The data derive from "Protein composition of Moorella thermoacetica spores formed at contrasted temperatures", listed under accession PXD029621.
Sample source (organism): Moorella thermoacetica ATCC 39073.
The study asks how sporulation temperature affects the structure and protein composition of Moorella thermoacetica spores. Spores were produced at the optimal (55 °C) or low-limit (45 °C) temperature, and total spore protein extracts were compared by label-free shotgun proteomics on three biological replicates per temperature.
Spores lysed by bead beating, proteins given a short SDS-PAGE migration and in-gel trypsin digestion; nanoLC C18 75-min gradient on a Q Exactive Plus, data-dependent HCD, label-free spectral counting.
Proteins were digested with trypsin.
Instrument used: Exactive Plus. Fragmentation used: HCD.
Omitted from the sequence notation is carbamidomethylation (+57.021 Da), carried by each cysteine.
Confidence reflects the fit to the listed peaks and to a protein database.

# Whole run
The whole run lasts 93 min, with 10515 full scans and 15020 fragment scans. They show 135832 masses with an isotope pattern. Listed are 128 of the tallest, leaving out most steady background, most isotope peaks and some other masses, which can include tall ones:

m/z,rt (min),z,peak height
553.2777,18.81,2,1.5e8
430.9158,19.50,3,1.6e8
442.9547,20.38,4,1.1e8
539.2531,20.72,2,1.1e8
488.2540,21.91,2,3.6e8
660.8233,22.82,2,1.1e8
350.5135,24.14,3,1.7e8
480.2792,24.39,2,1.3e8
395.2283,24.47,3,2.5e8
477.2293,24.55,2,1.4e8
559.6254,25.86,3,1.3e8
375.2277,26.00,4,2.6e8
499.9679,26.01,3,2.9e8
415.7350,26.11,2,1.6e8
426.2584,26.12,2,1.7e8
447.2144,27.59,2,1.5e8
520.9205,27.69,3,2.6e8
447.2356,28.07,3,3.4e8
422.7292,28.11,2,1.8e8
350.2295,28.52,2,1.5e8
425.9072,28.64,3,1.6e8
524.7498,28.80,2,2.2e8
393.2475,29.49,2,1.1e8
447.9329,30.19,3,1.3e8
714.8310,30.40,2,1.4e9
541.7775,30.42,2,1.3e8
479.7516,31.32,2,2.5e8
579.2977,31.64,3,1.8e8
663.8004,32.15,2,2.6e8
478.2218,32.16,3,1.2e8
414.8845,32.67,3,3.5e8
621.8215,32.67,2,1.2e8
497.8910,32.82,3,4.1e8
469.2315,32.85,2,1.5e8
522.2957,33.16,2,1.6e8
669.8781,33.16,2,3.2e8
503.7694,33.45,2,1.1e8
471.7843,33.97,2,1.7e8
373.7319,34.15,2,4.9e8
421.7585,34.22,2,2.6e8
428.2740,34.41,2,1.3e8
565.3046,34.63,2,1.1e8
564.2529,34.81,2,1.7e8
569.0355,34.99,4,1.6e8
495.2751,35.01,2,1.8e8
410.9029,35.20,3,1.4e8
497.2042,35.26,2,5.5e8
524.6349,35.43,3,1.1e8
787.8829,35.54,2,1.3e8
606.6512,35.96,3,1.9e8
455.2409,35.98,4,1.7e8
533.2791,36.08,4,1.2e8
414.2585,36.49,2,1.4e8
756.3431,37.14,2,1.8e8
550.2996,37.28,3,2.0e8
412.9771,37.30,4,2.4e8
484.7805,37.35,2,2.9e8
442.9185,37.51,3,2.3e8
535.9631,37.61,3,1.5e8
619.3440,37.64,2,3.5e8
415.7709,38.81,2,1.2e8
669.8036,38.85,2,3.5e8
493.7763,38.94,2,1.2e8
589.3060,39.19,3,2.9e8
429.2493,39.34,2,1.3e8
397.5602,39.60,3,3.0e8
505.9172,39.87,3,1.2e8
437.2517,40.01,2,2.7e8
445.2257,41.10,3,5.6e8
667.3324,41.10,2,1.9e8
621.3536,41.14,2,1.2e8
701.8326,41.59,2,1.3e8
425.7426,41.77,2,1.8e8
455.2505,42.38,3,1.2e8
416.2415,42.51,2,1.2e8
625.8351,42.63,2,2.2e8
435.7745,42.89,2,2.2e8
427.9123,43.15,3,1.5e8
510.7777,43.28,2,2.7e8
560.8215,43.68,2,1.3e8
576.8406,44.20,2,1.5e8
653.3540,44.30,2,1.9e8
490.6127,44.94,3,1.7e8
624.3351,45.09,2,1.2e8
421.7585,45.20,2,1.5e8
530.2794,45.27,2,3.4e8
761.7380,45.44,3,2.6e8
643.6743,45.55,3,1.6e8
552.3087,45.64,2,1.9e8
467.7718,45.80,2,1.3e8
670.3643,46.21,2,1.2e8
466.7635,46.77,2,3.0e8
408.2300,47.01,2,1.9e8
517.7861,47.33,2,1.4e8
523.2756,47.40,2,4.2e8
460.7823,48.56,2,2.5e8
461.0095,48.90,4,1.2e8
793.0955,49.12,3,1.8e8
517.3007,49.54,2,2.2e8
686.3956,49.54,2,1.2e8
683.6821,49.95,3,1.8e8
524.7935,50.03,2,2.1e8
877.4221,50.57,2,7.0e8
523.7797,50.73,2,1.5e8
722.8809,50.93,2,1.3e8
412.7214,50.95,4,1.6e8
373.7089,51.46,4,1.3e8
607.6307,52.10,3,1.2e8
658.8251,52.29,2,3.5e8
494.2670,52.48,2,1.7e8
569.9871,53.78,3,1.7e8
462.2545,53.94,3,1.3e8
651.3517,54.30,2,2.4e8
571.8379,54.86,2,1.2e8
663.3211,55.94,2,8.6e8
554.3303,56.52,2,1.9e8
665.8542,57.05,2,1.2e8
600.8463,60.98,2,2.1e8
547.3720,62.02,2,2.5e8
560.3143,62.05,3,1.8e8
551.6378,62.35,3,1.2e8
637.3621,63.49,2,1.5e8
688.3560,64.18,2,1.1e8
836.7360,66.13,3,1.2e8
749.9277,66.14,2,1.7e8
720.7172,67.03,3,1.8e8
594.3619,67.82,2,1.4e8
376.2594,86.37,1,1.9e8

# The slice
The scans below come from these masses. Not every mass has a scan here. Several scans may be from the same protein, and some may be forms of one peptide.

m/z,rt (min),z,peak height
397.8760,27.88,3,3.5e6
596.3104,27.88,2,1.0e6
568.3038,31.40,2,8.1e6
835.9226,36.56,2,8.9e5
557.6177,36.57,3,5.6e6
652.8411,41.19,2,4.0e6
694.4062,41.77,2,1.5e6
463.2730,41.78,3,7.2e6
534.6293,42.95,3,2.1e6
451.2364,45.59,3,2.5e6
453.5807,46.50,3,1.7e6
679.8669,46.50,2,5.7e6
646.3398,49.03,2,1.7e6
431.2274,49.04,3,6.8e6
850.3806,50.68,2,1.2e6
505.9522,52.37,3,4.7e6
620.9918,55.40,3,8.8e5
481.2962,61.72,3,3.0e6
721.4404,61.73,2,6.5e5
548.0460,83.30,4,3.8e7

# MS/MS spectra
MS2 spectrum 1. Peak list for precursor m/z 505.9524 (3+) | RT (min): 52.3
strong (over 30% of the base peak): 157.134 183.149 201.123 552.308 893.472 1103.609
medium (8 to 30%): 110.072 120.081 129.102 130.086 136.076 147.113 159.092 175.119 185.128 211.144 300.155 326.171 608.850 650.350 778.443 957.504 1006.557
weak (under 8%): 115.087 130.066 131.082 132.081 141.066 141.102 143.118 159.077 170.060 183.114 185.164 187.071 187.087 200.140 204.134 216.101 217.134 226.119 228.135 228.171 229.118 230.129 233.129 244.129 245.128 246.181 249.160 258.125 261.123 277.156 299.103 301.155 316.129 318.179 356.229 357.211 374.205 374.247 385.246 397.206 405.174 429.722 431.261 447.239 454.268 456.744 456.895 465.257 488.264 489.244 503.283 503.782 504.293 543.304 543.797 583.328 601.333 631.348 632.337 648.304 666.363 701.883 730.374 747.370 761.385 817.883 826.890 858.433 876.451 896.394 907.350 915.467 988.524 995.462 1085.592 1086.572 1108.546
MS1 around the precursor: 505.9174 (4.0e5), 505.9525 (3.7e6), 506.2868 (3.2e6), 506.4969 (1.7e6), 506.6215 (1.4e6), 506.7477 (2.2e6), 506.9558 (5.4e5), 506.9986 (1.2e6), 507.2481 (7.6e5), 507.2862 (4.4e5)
Leading candidate: LADIPIDKFEQVK, probability 0.99
From: AAA+ ATPase domain-containing protein (Moth_0638, Q2RKS3)
Fragment ions: 120.081 is imm F, 129.102 is y1-H2O, 130.086 is y1-NH3, 147.113 is y1, 157.134 is a2, 159.077 is internal AD-CO, 183.149 is internal IP-CO, 185.128 is b2, 187.071 is internal AD, 200.140 is internal QV-CO, 201.123 is internal DI-CO, 211.144 is internal IP, 228.135 is internal QV, 228.171 is y2-H2O, 229.118 is internal DI, 244.129 is internal DK, 246.181 is y2, 300.155 is b3, 326.171 is internal DIP, 356.229 is y3-H2O, 357.211 is y3-NH3, 397.206 is internal ADIP, 405.174 is internal FEQ, 447.239 is y7++, 454.268 is internal PIDK, 503.283 is y4, 503.782 is y8++, 543.304 is y9-H2O++, 543.797 is y9-NH3++, 552.308 is y9++, 601.333 is internal PIDKF, 608.850 is y10++, 632.337 is y5-H2O, 650.350 is y5, 666.363 is y11++, 701.883 is y12++, 730.374 is internal PIDKFE, 778.443 is y6, 876.451 is y7-NH3, 893.472 is y7, 1006.557 is y8, 1085.592 is y9-H2O, 1103.609 is y9

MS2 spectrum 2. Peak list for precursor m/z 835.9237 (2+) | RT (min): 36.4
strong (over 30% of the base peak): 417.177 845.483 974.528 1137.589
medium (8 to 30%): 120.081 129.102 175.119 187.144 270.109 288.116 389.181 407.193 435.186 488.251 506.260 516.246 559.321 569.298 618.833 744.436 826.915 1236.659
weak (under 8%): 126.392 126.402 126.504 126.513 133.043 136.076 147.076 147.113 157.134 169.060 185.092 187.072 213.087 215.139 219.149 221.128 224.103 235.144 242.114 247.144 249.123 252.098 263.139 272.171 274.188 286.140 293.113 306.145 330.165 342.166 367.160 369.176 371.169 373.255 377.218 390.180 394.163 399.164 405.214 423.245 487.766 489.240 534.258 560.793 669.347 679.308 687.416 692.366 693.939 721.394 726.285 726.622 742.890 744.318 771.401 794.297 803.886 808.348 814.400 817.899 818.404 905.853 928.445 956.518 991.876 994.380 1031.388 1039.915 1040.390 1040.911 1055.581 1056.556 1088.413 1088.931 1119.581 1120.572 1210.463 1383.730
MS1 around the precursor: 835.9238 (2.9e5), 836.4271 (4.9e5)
Leading candidate: EGTFVYETGKGEVVR, probability 0.99
From: AAA+ ATPase domain-containing protein (Moth_0638, Q2RKS3)
Fragment ions: 120.081 is imm F, 136.076 is imm Y, 169.060 is b2-H2O, 175.119 is y1, 187.072 is b2, 219.149 is internal FV-CO, 221.128 is internal TF-CO, 235.144 is internal VY-CO, 247.144 is internal FV, 249.123 is internal TF, 263.139 is internal VY, 270.109 is b3-H2O, 274.188 is y2, 286.140 is internal GEV, 288.116 is b3, 293.113 is internal YE, 306.145 is internal GTF, 373.255 is y3, 394.163 is internal YET, 405.214 is internal GTFV, 407.193 is a4, 417.177 is b4-H2O, 423.245 is y8++, 435.186 is b4, 487.766 is y9++, 506.260 is a5, 516.246 is b5-H2O, 534.258 is b5, 559.321 is y5, 569.298 is y10++, 618.833 is y11++, 679.308 is b6-H2O, 687.416 is y6, 692.366 is y12++, 742.890 is y13++, 744.436 is y7, 771.401 is y14++, 808.348 is b7-H2O, 826.915 is precursor-H2O++, 845.483 is y8, 956.518 is y9-H2O, 974.528 is y9, 1119.581 is y10-H2O, 1120.572 is y10-NH3, 1137.589 is y10, 1236.659 is y11, 1383.730 is y12

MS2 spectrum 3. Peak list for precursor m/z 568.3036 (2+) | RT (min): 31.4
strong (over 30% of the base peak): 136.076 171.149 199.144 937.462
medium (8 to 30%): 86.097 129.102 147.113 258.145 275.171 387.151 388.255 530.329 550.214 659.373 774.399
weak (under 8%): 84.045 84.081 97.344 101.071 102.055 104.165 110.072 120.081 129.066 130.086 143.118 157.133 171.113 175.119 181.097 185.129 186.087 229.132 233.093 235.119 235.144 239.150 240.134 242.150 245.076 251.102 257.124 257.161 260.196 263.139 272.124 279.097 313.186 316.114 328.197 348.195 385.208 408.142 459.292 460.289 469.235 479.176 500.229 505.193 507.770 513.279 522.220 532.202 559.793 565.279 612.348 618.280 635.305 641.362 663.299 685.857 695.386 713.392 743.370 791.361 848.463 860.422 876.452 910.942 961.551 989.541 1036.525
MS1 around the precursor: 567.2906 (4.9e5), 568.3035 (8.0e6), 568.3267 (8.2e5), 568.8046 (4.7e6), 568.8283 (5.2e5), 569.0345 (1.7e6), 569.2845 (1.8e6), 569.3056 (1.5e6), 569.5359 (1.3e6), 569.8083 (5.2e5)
Leading candidate: VVYDEAAIQK, probability 0.99
From: AAA+ ATPase domain-containing protein (Moth_0638, Q2RKS3)
Fragment ions: 84.045 is imm E-H2O, 84.081 is imm K-NH3, 86.097 is imm L/I, 101.071 is imm Q, 102.055 is imm E, 129.102 is y1-H2O, 130.086 is y1-NH3, 136.076 is imm Y, 147.113 is y1, 157.133 is internal AI-CO, 171.149 is a2, 185.129 is internal AI, 199.144 is b2, 235.144 is internal VY-CO, 242.150 is internal IQ, 245.076 is internal DE, 251.102 is internal YD-CO, 257.161 is y2-H2O, 258.145 is y2-NH3, 263.139 is internal VY, 272.124 is internal EAA, 275.171 is y2, 279.097 is internal YD, 313.186 is internal AIQ, 316.114 is internal DEA, 385.208 is internal EAAI, 387.151 is internal DEAA, 388.255 is y3, 408.142 is internal YDE, 459.292 is y4, 469.235 is y8++, 479.176 is internal YDEA, 530.329 is y5, 559.793 is precursor-NH3++, 641.362 is y6-H2O, 659.373 is y6, 774.399 is y7, 937.462 is y8, 1036.525 is y9

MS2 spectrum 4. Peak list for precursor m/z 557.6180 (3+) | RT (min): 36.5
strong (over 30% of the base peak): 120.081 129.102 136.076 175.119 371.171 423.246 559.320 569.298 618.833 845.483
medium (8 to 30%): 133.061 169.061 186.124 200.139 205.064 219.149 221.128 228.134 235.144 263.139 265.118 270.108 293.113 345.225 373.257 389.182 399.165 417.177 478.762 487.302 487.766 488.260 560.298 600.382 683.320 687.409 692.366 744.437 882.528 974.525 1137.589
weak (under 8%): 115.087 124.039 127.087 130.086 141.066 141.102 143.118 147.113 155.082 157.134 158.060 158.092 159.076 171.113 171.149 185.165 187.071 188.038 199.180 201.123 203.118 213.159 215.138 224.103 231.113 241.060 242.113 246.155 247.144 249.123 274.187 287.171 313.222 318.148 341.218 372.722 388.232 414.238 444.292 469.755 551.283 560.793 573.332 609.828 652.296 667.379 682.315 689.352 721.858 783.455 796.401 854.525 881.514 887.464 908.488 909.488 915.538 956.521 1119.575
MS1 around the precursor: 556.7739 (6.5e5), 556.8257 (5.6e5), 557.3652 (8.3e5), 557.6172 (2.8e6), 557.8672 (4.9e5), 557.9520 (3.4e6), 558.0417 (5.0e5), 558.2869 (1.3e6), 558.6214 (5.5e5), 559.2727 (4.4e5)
Same neutral mass as scan 2, at another charge and at about the same time. Recurring here: that scan's y8, y8++, y9, y9++, y10, y10++, y11++ and y12++.
Leading candidate: EGTFVYETGKGEVVR, probability 0.99
From: AAA+ ATPase domain-containing protein (Moth_0638, Q2RKS3)
Fragment ions: 120.081 is imm F, 136.076 is imm Y, 158.092 is y1-NH3, 159.076 is a2, 169.061 is b2-H2O, 175.119 is y1, 186.124 is internal GK, 187.071 is b2, 219.149 is internal FV-CO, 221.128 is internal TF-CO, 231.113 is internal TF-H2O, 235.144 is internal VY-CO, 247.144 is internal FV, 249.123 is internal TF, 263.139 is internal VY, 265.118 is internal YE-CO, 270.108 is b3-H2O, 274.187 is y2, 287.171 is internal TGK, 293.113 is internal YE, 372.722 is y7++, 373.257 is y3, 414.238 is y8-H2O++, 417.177 is b4-H2O, 423.246 is y8++, 478.762 is y9-H2O++, 487.766 is y9++, 559.320 is y5, 560.298 is y10-H2O++, 569.298 is y10++, 609.828 is y11-H2O++, 618.833 is y11++, 687.409 is y6, 692.366 is y12++, 744.437 is y7, 845.483 is y8, 956.521 is y9-H2O, 974.525 is y9, 1119.575 is y10-H2O, 1137.589 is y10

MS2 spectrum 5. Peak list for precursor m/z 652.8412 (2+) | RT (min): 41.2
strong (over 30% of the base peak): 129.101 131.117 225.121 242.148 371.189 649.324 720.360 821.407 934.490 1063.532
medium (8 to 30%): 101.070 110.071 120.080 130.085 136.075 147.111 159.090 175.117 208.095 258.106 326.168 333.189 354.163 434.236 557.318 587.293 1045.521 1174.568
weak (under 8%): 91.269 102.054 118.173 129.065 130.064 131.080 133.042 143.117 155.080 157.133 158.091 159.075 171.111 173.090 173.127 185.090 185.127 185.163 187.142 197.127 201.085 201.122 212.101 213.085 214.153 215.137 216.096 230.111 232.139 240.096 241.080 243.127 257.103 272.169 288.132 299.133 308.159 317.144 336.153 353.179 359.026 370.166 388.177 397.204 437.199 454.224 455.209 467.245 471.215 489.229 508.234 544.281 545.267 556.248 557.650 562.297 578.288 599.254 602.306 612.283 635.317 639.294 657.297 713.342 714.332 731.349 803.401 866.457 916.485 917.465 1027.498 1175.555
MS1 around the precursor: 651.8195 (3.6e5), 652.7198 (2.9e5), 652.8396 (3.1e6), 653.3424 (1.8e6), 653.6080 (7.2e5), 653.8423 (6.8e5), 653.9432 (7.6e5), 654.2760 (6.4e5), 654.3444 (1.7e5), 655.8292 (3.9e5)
Leading candidate: LQELTASQTWK, probability 0.90
From: AAA+ ATPase domain-containing protein (Moth_0638, Q2RKS3)
Fragment ions: 101.070 is imm Q, 102.054 is imm E, 129.101 is y1-H2O, 130.085 is y1-NH3, 131.080 is internal AS-CO, 147.111 is y1, 155.080 is internal TA-H2O, 159.075 is internal AS, 159.090 is imm W, 173.090 is internal TA, 187.142 is internal LT-CO, 197.127 is internal LT-H2O, 212.101 is internal QT-H2O, 214.153 is a2, 215.137 is internal LT, 216.096 is internal SQ, 225.121 is b2-NH3, 230.111 is internal QT, 240.096 is internal QE-H2O, 242.148 is b2, 258.106 is internal QE, 288.132 is internal TW, 299.133 is internal SQT-H2O, 317.144 is internal SQT, 333.189 is y2, 353.179 is b3-H2O, 354.163 is b3-NH3, 371.189 is b3, 388.177 is internal TASQ, 434.236 is y3, 467.245 is b4-NH3, 544.281 is y4-H2O, 545.267 is y4-NH3, 562.297 is y4, 587.293 is y10-H2O++, 649.324 is y5, 720.360 is y6, 803.401 is y7-H2O, 821.407 is y7, 916.485 is y8-H2O, 917.465 is y8-NH3, 934.490 is y8, 1045.521 is y9-H2O, 1063.532 is y9, 1174.568 is y10-NH3

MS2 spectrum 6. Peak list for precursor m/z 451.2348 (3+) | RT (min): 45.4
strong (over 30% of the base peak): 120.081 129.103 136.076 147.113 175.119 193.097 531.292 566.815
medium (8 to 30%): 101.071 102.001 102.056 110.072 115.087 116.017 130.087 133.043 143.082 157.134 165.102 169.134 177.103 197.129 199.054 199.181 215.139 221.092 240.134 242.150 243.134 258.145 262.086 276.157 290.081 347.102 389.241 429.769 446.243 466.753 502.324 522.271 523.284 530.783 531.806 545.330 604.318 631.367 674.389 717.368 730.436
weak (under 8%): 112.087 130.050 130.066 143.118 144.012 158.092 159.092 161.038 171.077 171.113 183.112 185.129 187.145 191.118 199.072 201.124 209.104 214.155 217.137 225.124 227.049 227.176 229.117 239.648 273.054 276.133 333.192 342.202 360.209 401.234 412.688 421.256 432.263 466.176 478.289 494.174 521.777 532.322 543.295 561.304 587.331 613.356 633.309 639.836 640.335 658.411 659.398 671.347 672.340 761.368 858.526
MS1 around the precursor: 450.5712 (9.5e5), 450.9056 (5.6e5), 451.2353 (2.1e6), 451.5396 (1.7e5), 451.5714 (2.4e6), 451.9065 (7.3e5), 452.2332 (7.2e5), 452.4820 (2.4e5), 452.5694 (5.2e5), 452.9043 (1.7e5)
Leading candidate: CEGFKVELIEK, probability 0.99
From: AAA+ ATPase domain-containing protein (Moth_0638, Q2RKS3)
Fragment ions: 102.056 is imm E, 120.081 is imm F, 129.103 is y1-H2O, 130.087 is y1-NH3, 133.043 is a1, 147.113 is y1, 258.145 is y2-H2O, 262.086 is a2, 276.157 is y2, 290.081 is b2, 333.192 is internal GFK, 342.202 is internal VEL, 347.102 is b3, 389.241 is y3, 421.256 is y7-NH3++, 429.769 is y7++, 432.263 is internal GFKV, 466.176 is a4, 494.174 is b4, 502.324 is y4, 587.331 is y10-H2O++, 613.356 is y5-H2O, 631.367 is y5, 730.436 is y6, 858.526 is y7

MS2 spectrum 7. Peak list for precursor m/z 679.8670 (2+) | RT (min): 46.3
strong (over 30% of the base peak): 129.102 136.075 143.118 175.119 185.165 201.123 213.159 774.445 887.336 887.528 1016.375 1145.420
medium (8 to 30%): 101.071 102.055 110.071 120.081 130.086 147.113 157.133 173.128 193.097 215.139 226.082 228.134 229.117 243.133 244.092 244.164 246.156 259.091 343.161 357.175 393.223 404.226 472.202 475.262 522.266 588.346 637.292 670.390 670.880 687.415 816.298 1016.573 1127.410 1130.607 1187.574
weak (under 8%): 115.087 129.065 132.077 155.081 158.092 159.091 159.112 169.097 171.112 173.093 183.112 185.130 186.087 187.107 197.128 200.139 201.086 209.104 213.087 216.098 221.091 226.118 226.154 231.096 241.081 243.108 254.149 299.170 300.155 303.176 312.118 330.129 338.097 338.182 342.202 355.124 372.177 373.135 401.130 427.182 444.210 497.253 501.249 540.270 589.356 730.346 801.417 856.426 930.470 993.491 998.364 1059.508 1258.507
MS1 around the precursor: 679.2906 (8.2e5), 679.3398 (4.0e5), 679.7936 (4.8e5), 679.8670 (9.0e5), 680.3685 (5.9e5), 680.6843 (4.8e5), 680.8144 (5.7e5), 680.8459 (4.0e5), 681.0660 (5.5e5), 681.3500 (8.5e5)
Leading candidate: VENEISVLATQR, probability 0.99
From: AAA+ ATPase domain-containing protein (Moth_0638, Q2RKS3)
Fragment ions: 101.071 is imm Q, 102.055 is imm E, 158.092 is y1-NH3, 175.119 is y1, 201.123 is a2, 229.117 is b2, 303.176 is y2, 343.161 is b3, 355.124 is internal ENE-H2O, 357.175 is internal NEI, 373.135 is internal ENE, 404.226 is y3, 444.210 is a4, 472.202 is b4, 475.262 is y4, 588.346 is y5, 670.390 is y6-NH3, 687.415 is y6, 774.445 is y7, 887.528 is y8, 1016.573 is y9, 1130.607 is y10

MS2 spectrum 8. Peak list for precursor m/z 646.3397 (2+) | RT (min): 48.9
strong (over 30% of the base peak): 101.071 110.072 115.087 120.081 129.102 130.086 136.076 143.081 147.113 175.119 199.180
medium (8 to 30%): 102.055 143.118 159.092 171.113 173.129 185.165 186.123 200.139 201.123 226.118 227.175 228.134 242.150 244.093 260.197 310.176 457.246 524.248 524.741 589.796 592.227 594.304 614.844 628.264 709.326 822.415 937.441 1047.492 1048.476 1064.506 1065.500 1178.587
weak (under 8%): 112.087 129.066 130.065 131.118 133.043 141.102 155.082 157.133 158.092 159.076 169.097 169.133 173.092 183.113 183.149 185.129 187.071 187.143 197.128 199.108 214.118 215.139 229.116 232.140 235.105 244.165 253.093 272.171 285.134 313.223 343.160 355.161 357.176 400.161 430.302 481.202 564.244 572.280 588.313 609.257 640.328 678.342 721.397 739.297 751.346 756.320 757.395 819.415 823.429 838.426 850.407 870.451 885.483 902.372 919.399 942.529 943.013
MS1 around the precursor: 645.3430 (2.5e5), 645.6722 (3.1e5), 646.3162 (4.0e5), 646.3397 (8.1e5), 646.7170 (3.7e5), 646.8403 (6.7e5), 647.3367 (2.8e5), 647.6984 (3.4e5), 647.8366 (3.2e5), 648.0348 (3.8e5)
Leading candidate: ILQDLDHFYK, probability 0.99
From: AAA+ ATPase domain-containing protein (Moth_0638, Q2RKS3)
Fragment ions: 101.071 is imm Q, 110.072 is imm H, 120.081 is imm F, 129.102 is y1-H2O, 130.086 is y1-NH3, 136.076 is imm Y, 147.113 is y1, 199.180 is a2, 227.175 is b2, 310.176 is y2, 357.176 is internal LQD, 400.161 is internal DHF, 457.246 is y3, 481.202 is internal DLDH, 524.248 is y8-H2O++, 524.741 is y8-NH3++, 589.796 is y9++, 594.304 is y4, 709.326 is y5, 822.415 is y6, 937.441 is y7, 1047.492 is y8-H2O, 1048.476 is y8-NH3, 1065.500 is y8, 1178.587 is y9

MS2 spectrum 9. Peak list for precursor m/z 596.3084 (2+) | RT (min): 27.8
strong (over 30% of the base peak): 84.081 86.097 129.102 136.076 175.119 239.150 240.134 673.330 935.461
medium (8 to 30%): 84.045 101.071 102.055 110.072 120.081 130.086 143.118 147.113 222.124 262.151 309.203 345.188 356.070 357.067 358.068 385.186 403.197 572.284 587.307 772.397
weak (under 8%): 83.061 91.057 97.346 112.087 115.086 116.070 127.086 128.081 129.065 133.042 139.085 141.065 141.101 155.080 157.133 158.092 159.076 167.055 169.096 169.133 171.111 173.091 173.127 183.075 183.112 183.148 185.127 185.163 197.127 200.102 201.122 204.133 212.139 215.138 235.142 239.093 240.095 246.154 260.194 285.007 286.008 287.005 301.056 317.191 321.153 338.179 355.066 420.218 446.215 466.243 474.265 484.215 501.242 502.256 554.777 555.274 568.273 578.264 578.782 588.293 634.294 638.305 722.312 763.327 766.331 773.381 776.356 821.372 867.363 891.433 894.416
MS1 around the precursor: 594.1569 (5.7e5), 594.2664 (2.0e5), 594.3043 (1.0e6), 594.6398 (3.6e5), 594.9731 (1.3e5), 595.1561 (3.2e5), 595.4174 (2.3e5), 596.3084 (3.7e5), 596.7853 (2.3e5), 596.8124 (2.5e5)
Leading candidate: QKYVTAYYR, probability 0.90
From: AAA+ ATPase domain-containing protein (Moth_0638, Q2RKS3)
Fragment ions: 84.045 is imm Q-NH3, 84.081 is imm K-NH3, 101.071 is a1, 112.087 is imm R-NH3, 136.076 is imm Y, 158.092 is y1-NH3, 175.119 is y1, 239.150 is b2-H2O, 240.134 is b2-NH3, 321.153 is y2-NH3, 338.179 is y2, 403.197 is b3-NH3, 420.218 is b3, 484.215 is y3-NH3, 501.242 is y3, 502.256 is b4-NH3, 572.284 is y4, 587.307 is precursor-H2O++, 673.330 is y5, 772.397 is y6, 935.461 is y7

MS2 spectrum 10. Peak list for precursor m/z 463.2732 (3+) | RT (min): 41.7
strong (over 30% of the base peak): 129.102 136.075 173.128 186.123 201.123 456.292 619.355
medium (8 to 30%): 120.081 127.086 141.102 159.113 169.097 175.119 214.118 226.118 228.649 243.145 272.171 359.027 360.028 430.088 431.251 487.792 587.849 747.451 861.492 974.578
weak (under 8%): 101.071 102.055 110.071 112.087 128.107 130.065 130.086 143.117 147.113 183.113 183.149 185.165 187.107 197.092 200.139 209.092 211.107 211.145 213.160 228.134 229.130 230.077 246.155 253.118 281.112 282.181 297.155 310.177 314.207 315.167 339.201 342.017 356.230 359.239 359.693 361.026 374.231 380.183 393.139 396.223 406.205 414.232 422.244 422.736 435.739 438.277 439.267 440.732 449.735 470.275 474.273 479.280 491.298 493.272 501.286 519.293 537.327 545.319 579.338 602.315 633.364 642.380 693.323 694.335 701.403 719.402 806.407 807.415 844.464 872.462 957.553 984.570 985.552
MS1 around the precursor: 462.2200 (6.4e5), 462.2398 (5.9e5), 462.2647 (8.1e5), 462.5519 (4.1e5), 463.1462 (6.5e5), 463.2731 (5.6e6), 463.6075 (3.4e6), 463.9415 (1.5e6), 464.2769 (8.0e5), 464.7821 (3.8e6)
Leading candidate: NVTVLNKYPLAR, probability 0.99
From: AAA+ ATPase domain-containing protein (Moth_0638, Q2RKS3)
Fragment ions: 112.087 is imm R-NH3, 136.075 is imm Y, 173.128 is internal VT-CO, 175.119 is y1, 183.113 is internal VT-H2O, 183.149 is internal PL-CO, 185.165 is internal VL-CO, 186.123 is a2, 197.092 is b2-NH3, 200.139 is internal LN-CO, 201.123 is internal VT, 211.145 is internal PL, 213.160 is internal VL, 214.118 is b2, 228.134 is internal LN, 228.649 is y4++, 229.130 is y2-NH3, 243.145 is internal NK, 246.155 is y2, 282.181 is internal PLA, 297.155 is b3-H2O, 314.207 is internal TVL, 315.167 is b3, 356.230 is internal LNK, 359.239 is y3, 374.231 is y6++, 396.223 is b4-H2O, 406.205 is internal NKY, 414.232 is b4, 422.736 is y7-NH3++, 431.251 is y7++, 439.267 is y4-NH3, 456.292 is y4, 479.280 is y8-NH3++, 487.792 is y8++, 519.293 is internal LNKY, 537.327 is y9++, 579.338 is y10-NH3++, 587.849 is y10++, 619.355 is y5, 747.451 is y6, 844.464 is y7-NH3, 861.492 is y7, 957.553 is y8-NH3, 974.578 is y8

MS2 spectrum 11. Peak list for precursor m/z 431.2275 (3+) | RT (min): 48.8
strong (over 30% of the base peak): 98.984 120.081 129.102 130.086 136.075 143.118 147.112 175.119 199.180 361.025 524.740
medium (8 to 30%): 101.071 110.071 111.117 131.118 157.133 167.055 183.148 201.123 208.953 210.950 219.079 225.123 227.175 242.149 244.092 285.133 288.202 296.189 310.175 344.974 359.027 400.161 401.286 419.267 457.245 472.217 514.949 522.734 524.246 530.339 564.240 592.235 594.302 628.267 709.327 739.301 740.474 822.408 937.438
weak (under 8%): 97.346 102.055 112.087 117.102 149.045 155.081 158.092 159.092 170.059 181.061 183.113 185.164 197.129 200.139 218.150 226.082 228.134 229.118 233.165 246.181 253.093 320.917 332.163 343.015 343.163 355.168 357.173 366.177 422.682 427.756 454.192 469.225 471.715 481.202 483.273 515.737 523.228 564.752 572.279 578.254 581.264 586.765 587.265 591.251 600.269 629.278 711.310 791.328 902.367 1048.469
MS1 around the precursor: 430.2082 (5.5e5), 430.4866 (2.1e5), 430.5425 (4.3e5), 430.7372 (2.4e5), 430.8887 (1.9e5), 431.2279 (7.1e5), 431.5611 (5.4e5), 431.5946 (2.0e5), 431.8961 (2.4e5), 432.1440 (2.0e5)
The same neutral mass as scan 8, at another charge and at about the same time. Shared peaks include scan 8's b2, y1, y2, y3, y4, y5, y6 and y7.
Leading candidate: ILQDLDHFYK, probability 0.99
From: AAA+ ATPase domain-containing protein (Moth_0638, Q2RKS3)
Fragment ions: 101.071 is imm Q, 110.071 is imm H, 120.081 is imm F, 129.102 is y1-H2O, 130.086 is y1-NH3, 136.075 is imm Y, 147.112 is y1, 199.180 is a2, 227.175 is b2, 310.175 is y2, 355.168 is y5++, 357.173 is internal LQD, 366.177 is internal LDH, 400.161 is internal DHF, 457.245 is y3, 469.225 is y7++, 481.202 is internal DLDH, 524.246 is y8-H2O++, 524.740 is y8-NH3++, 594.302 is y4, 709.327 is y5, 822.408 is y6, 937.438 is y7, 1048.469 is y8-NH3

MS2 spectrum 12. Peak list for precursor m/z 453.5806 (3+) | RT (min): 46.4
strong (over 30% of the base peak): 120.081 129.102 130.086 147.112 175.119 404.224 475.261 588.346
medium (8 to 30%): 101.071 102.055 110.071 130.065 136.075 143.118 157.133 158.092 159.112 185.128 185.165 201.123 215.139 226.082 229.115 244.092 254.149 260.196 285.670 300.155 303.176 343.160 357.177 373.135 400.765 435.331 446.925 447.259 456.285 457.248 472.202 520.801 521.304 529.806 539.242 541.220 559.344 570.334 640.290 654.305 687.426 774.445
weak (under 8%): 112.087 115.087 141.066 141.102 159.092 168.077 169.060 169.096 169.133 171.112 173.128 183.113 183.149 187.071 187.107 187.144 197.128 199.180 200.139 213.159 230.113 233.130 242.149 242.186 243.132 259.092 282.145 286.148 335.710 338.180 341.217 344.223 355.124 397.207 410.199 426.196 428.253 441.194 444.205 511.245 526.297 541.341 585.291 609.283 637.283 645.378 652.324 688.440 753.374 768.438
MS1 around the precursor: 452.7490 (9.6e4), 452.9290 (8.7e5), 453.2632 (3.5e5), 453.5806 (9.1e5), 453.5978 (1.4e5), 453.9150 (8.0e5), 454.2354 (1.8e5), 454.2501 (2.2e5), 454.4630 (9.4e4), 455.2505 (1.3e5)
The same neutral mass as scan 7, at another charge and at about the same time. Shared peaks include that scan's b3, b4, y1, y2, y3, y4, y5 and y7.
Leading candidate: VENEISVLATQR, probability 0.99
From: AAA+ ATPase domain-containing protein (Moth_0638, Q2RKS3)
Fragment ions: 101.071 is imm Q, 102.055 is imm E, 112.087 is imm R-NH3, 158.092 is y1-NH3, 175.119 is y1, 201.123 is a2, 229.115 is b2, 285.670 is y5-H2O++, 286.148 is y2-NH3, 303.176 is y2, 343.160 is b3, 355.124 is internal ENE-H2O, 357.177 is internal NEI, 373.135 is internal ENE, 404.224 is y3, 444.205 is a4, 457.248 is y4-H2O, 472.202 is b4, 475.261 is y4, 570.334 is y5-H2O, 585.291 is b5, 588.346 is y5, 654.305 is b6-H2O, 753.374 is b7-H2O, 774.445 is y7

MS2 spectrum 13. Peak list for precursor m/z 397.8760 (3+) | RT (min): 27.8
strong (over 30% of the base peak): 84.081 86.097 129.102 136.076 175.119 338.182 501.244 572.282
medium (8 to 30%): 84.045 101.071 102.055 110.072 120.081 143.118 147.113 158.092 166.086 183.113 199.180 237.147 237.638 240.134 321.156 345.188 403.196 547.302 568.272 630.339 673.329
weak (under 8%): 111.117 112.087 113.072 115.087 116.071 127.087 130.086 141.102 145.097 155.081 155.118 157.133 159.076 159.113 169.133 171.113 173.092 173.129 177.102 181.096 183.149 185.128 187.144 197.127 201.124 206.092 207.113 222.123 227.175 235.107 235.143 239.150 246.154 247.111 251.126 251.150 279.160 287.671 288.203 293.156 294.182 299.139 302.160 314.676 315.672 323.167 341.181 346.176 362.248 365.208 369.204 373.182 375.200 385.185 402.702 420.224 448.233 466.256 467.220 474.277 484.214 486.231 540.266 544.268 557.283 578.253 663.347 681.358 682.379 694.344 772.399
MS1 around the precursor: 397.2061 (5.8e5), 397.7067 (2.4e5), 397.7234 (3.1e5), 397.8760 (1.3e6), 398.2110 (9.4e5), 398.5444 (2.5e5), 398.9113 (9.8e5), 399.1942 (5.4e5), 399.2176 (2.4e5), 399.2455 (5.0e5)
Same neutral mass as scan 9, at another charge and at about the same time. Recurring here: scan 9's b3, y1, y2, y3, y4, y5 and y6.
Leading candidate: QKYVTAYYR, probability 0.99
From: AAA+ ATPase domain-containing protein (Moth_0638, Q2RKS3)
Fragment ions: 84.045 is imm Q-NH3, 84.081 is imm K-NH3, 101.071 is a1, 112.087 is imm R-NH3, 120.081 is b2-H2O++, 136.076 is imm Y, 158.092 is y1-NH3, 175.119 is y1, 239.150 is b2-H2O, 240.134 is b2-NH3, 251.126 is y3++, 302.160 is b5-NH3++, 321.156 is y2-NH3, 338.182 is y2, 403.196 is b3-NH3, 420.224 is b3, 484.214 is y3-NH3, 501.244 is y3, 572.282 is y4, 673.329 is y5, 772.399 is y6

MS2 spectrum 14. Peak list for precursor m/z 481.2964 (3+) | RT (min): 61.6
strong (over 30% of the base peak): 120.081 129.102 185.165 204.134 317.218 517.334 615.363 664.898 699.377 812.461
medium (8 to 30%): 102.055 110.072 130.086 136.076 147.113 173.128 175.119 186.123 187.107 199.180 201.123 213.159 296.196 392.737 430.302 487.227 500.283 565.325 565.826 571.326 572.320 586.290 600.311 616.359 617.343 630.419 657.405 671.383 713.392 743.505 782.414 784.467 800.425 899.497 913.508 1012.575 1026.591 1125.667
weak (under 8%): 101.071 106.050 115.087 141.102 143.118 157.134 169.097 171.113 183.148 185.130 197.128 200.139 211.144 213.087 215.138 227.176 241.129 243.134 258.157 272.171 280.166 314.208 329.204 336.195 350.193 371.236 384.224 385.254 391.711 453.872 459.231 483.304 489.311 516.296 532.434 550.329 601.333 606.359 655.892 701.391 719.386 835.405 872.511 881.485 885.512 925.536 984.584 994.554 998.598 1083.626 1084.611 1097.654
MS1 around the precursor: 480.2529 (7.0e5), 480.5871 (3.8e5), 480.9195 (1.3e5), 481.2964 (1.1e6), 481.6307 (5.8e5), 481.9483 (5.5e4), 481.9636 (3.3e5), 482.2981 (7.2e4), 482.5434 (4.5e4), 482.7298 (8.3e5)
Leading candidate: LVNRSELLSLLGK, probability 0.99
From: AAA+ ATPase domain-containing protein (Moth_0638, Q2RKS3)
Fragment ions: 102.055 is imm E, 129.102 is y1-H2O, 130.086 is y1-NH3, 143.118 is internal LG-CO, 147.113 is y1, 171.113 is internal LG, 173.128 is internal LS-CO, 185.165 is a2, 186.123 is y2-H2O, 187.107 is y2-NH3, 199.180 is internal LL-CO, 201.123 is internal LS, 204.134 is y2, 213.159 is b2, 215.138 is internal EL-CO, 227.176 is internal LL, 243.134 is internal EL, 296.196 is internal LLS-H2O, 314.208 is internal LLS, 317.218 is y3, 350.193 is b6++, 430.302 is y4, 483.304 is b4, 487.227 is internal NRSE, 517.334 is y5, 606.359 is y11-H2O++, 615.363 is y11++, 630.419 is y6, 655.892 is y12-H2O++, 664.898 is y12++, 671.383 is a6, 699.377 is b6, 743.505 is y7, 784.467 is a7, 812.461 is b7, 925.536 is b8, 984.584 is a9, 1012.575 is b9, 1125.667 is b10

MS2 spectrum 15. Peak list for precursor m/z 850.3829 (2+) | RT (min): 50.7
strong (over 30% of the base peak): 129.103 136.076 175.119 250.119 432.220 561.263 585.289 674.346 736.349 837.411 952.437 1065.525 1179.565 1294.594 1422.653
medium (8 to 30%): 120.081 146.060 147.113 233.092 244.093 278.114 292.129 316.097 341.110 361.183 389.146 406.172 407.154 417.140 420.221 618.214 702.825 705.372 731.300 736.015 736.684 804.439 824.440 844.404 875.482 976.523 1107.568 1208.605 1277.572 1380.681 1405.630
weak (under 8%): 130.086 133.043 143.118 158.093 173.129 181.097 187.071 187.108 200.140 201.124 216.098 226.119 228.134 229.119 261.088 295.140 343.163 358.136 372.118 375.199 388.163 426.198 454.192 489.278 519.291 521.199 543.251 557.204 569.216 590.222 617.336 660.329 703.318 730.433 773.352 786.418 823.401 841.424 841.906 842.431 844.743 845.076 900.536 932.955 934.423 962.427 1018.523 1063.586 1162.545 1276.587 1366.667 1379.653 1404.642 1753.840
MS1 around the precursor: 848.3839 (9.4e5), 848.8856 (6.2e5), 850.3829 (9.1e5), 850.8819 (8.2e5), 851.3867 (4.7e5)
Leading candidate: NYQDNLDYLEAGER, probability 0.99
From: AAA+ ATPase domain-containing protein (Moth_0638, Q2RKS3)
Fragment ions: 136.076 is imm Y, 158.093 is y1-NH3, 175.119 is y1, 187.071 is internal GE, 200.140 is internal NL-CO, 201.124 is internal LD-CO, 216.098 is internal QD-CO, 228.134 is internal NL, 229.119 is internal LD, 244.093 is internal QD, 250.119 is a2, 261.088 is b2-NH3, 278.114 is b2, 292.129 is internal YQ, 343.163 is internal DNL, 358.136 is internal QDN, 361.183 is y3, 388.163 is b3-H2O, 389.146 is b3-NH3, 406.172 is b3, 407.154 is internal YQD, 432.220 is y4, 521.199 is b4, 543.251 is y5-H2O, 561.263 is y5, 618.214 is b5-NH3, 674.346 is y6, 702.825 is y12-H2O++, 703.318 is y12-NH3++, 731.300 is b6-NH3, 837.411 is y7, 934.423 is y8-H2O, 952.437 is y8, 1065.525 is y9, 1162.545 is y10-NH3, 1179.565 is y10, 1276.587 is y11-H2O, 1277.572 is y11-NH3, 1294.594 is y11, 1404.642 is y12-H2O, 1405.630 is y12-NH3, 1422.653 is y12

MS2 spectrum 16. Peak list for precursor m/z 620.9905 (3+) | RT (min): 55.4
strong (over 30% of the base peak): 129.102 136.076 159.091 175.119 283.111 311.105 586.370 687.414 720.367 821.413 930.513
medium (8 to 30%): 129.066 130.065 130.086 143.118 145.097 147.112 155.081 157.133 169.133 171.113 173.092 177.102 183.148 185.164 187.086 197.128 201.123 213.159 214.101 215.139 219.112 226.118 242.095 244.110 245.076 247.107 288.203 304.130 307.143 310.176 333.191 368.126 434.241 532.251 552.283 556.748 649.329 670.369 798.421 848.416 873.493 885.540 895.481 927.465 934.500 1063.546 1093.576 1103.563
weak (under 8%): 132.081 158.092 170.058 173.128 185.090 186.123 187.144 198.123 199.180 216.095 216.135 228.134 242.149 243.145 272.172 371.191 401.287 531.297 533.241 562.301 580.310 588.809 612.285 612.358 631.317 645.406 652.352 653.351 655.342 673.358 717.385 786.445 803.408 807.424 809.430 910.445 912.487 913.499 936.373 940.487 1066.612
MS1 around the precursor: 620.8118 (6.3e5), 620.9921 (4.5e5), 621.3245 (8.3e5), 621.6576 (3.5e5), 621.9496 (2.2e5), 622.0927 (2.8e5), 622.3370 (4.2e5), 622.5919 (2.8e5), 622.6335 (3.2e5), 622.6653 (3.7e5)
Compared with scan 5, this peptide measures about 556.28 Da heavier. Recurring here: scan 5's y2, y3, y4, y5, y6, y7, y8 and y9. Shifted by that mass: that scan's b2 to 798.421 (b7 here), b3 to 927.465 (b8 here).
Leading candidate: AGWNKLQELTASQTWK, probability 0.99
From: AAA+ ATPase domain-containing protein (Moth_0638, Q2RKS3)
Fragment ions: 129.066 is b2, 129.102 is y1-H2O, 130.086 is y1-NH3, 147.112 is y1, 159.091 is imm W, 333.191 is y2, 371.191 is internal LQE, 434.241 is y3, 562.301 is y4, 631.317 is y5-H2O, 649.329 is y5, 652.352 is b6-H2O, 653.351 is b6-NH3, 670.369 is b6, 720.367 is y6, 798.421 is b7, 803.408 is y7-H2O, 821.413 is y7, 910.445 is b8-NH3, 927.465 is b8, 934.500 is y8, 1063.546 is y9
Likely co-fragmented peptide: M[Oxidation]YGWTGQLLR/2 at m/z 620.81, with 175.119 is y1, 288.203 is y2, 311.105 is b2, 368.126 is b3, 401.287 is y3, 586.370 is y5, 687.414 is y6, 873.493 is y7, 930.513 is y8, 1093.576 is y9

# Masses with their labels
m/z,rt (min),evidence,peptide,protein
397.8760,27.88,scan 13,QKYVTAYYR,AAA+ ATPase domain-containing protein (Q2RKS3)
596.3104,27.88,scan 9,QKYVTAYYR,AAA+ ATPase domain-containing protein (Q2RKS3)
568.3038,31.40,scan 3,VVYDEAAIQK,AAA+ ATPase domain-containing protein (Q2RKS3)
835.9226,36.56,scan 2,EGTFVYETGKGEVVR,AAA+ ATPase domain-containing protein (Q2RKS3)
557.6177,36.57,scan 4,EGTFVYETGKGEVVR,AAA+ ATPase domain-containing protein (Q2RKS3)
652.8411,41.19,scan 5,LQELTASQTWK,AAA+ ATPase domain-containing protein (Q2RKS3)
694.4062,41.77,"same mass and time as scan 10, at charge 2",NVTVLNKYPLAR,AAA+ ATPase domain-containing protein (Q2RKS3)
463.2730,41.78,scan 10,NVTVLNKYPLAR,AAA+ ATPase domain-containing protein (Q2RKS3)
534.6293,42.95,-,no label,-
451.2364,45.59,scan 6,CEGFKVELIEK,AAA+ ATPase domain-containing protein (Q2RKS3)
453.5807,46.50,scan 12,VENEISVLATQR,AAA+ ATPase domain-containing protein (Q2RKS3)
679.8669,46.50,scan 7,VENEISVLATQR,AAA+ ATPase domain-containing protein (Q2RKS3)
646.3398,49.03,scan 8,ILQDLDHFYK,AAA+ ATPase domain-containing protein (Q2RKS3)
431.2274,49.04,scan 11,ILQDLDHFYK,AAA+ ATPase domain-containing protein (Q2RKS3)
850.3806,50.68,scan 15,NYQDNLDYLEAGER,AAA+ ATPase domain-containing protein (Q2RKS3)
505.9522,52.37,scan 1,LADIPIDKFEQVK,AAA+ ATPase domain-containing protein (Q2RKS3)
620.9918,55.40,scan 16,AGWNKLQELTASQTWK,AAA+ ATPase domain-containing protein (Q2RKS3)
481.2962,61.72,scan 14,LVNRSELLSLLGK,AAA+ ATPase domain-containing protein (Q2RKS3)
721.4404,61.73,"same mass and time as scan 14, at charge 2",LVNRSELLSLLGK,AAA+ ATPase domain-containing protein (Q2RKS3)
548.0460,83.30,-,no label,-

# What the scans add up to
- Scans 1, 2, 3, 4, 5, 6, 7, 8, 9, 10, 11, 12, 13, 14, 15 and 16: 12 peptides of AAA+ ATPase domain-containing protein (Moth_0638, Q2RKS3). These scans cover residues 508-522, 872-884, 892-901, 908-917, 966-978, 984-992, 1002-1017, 1024-1058 and 1104-1117 of its 1203 residues.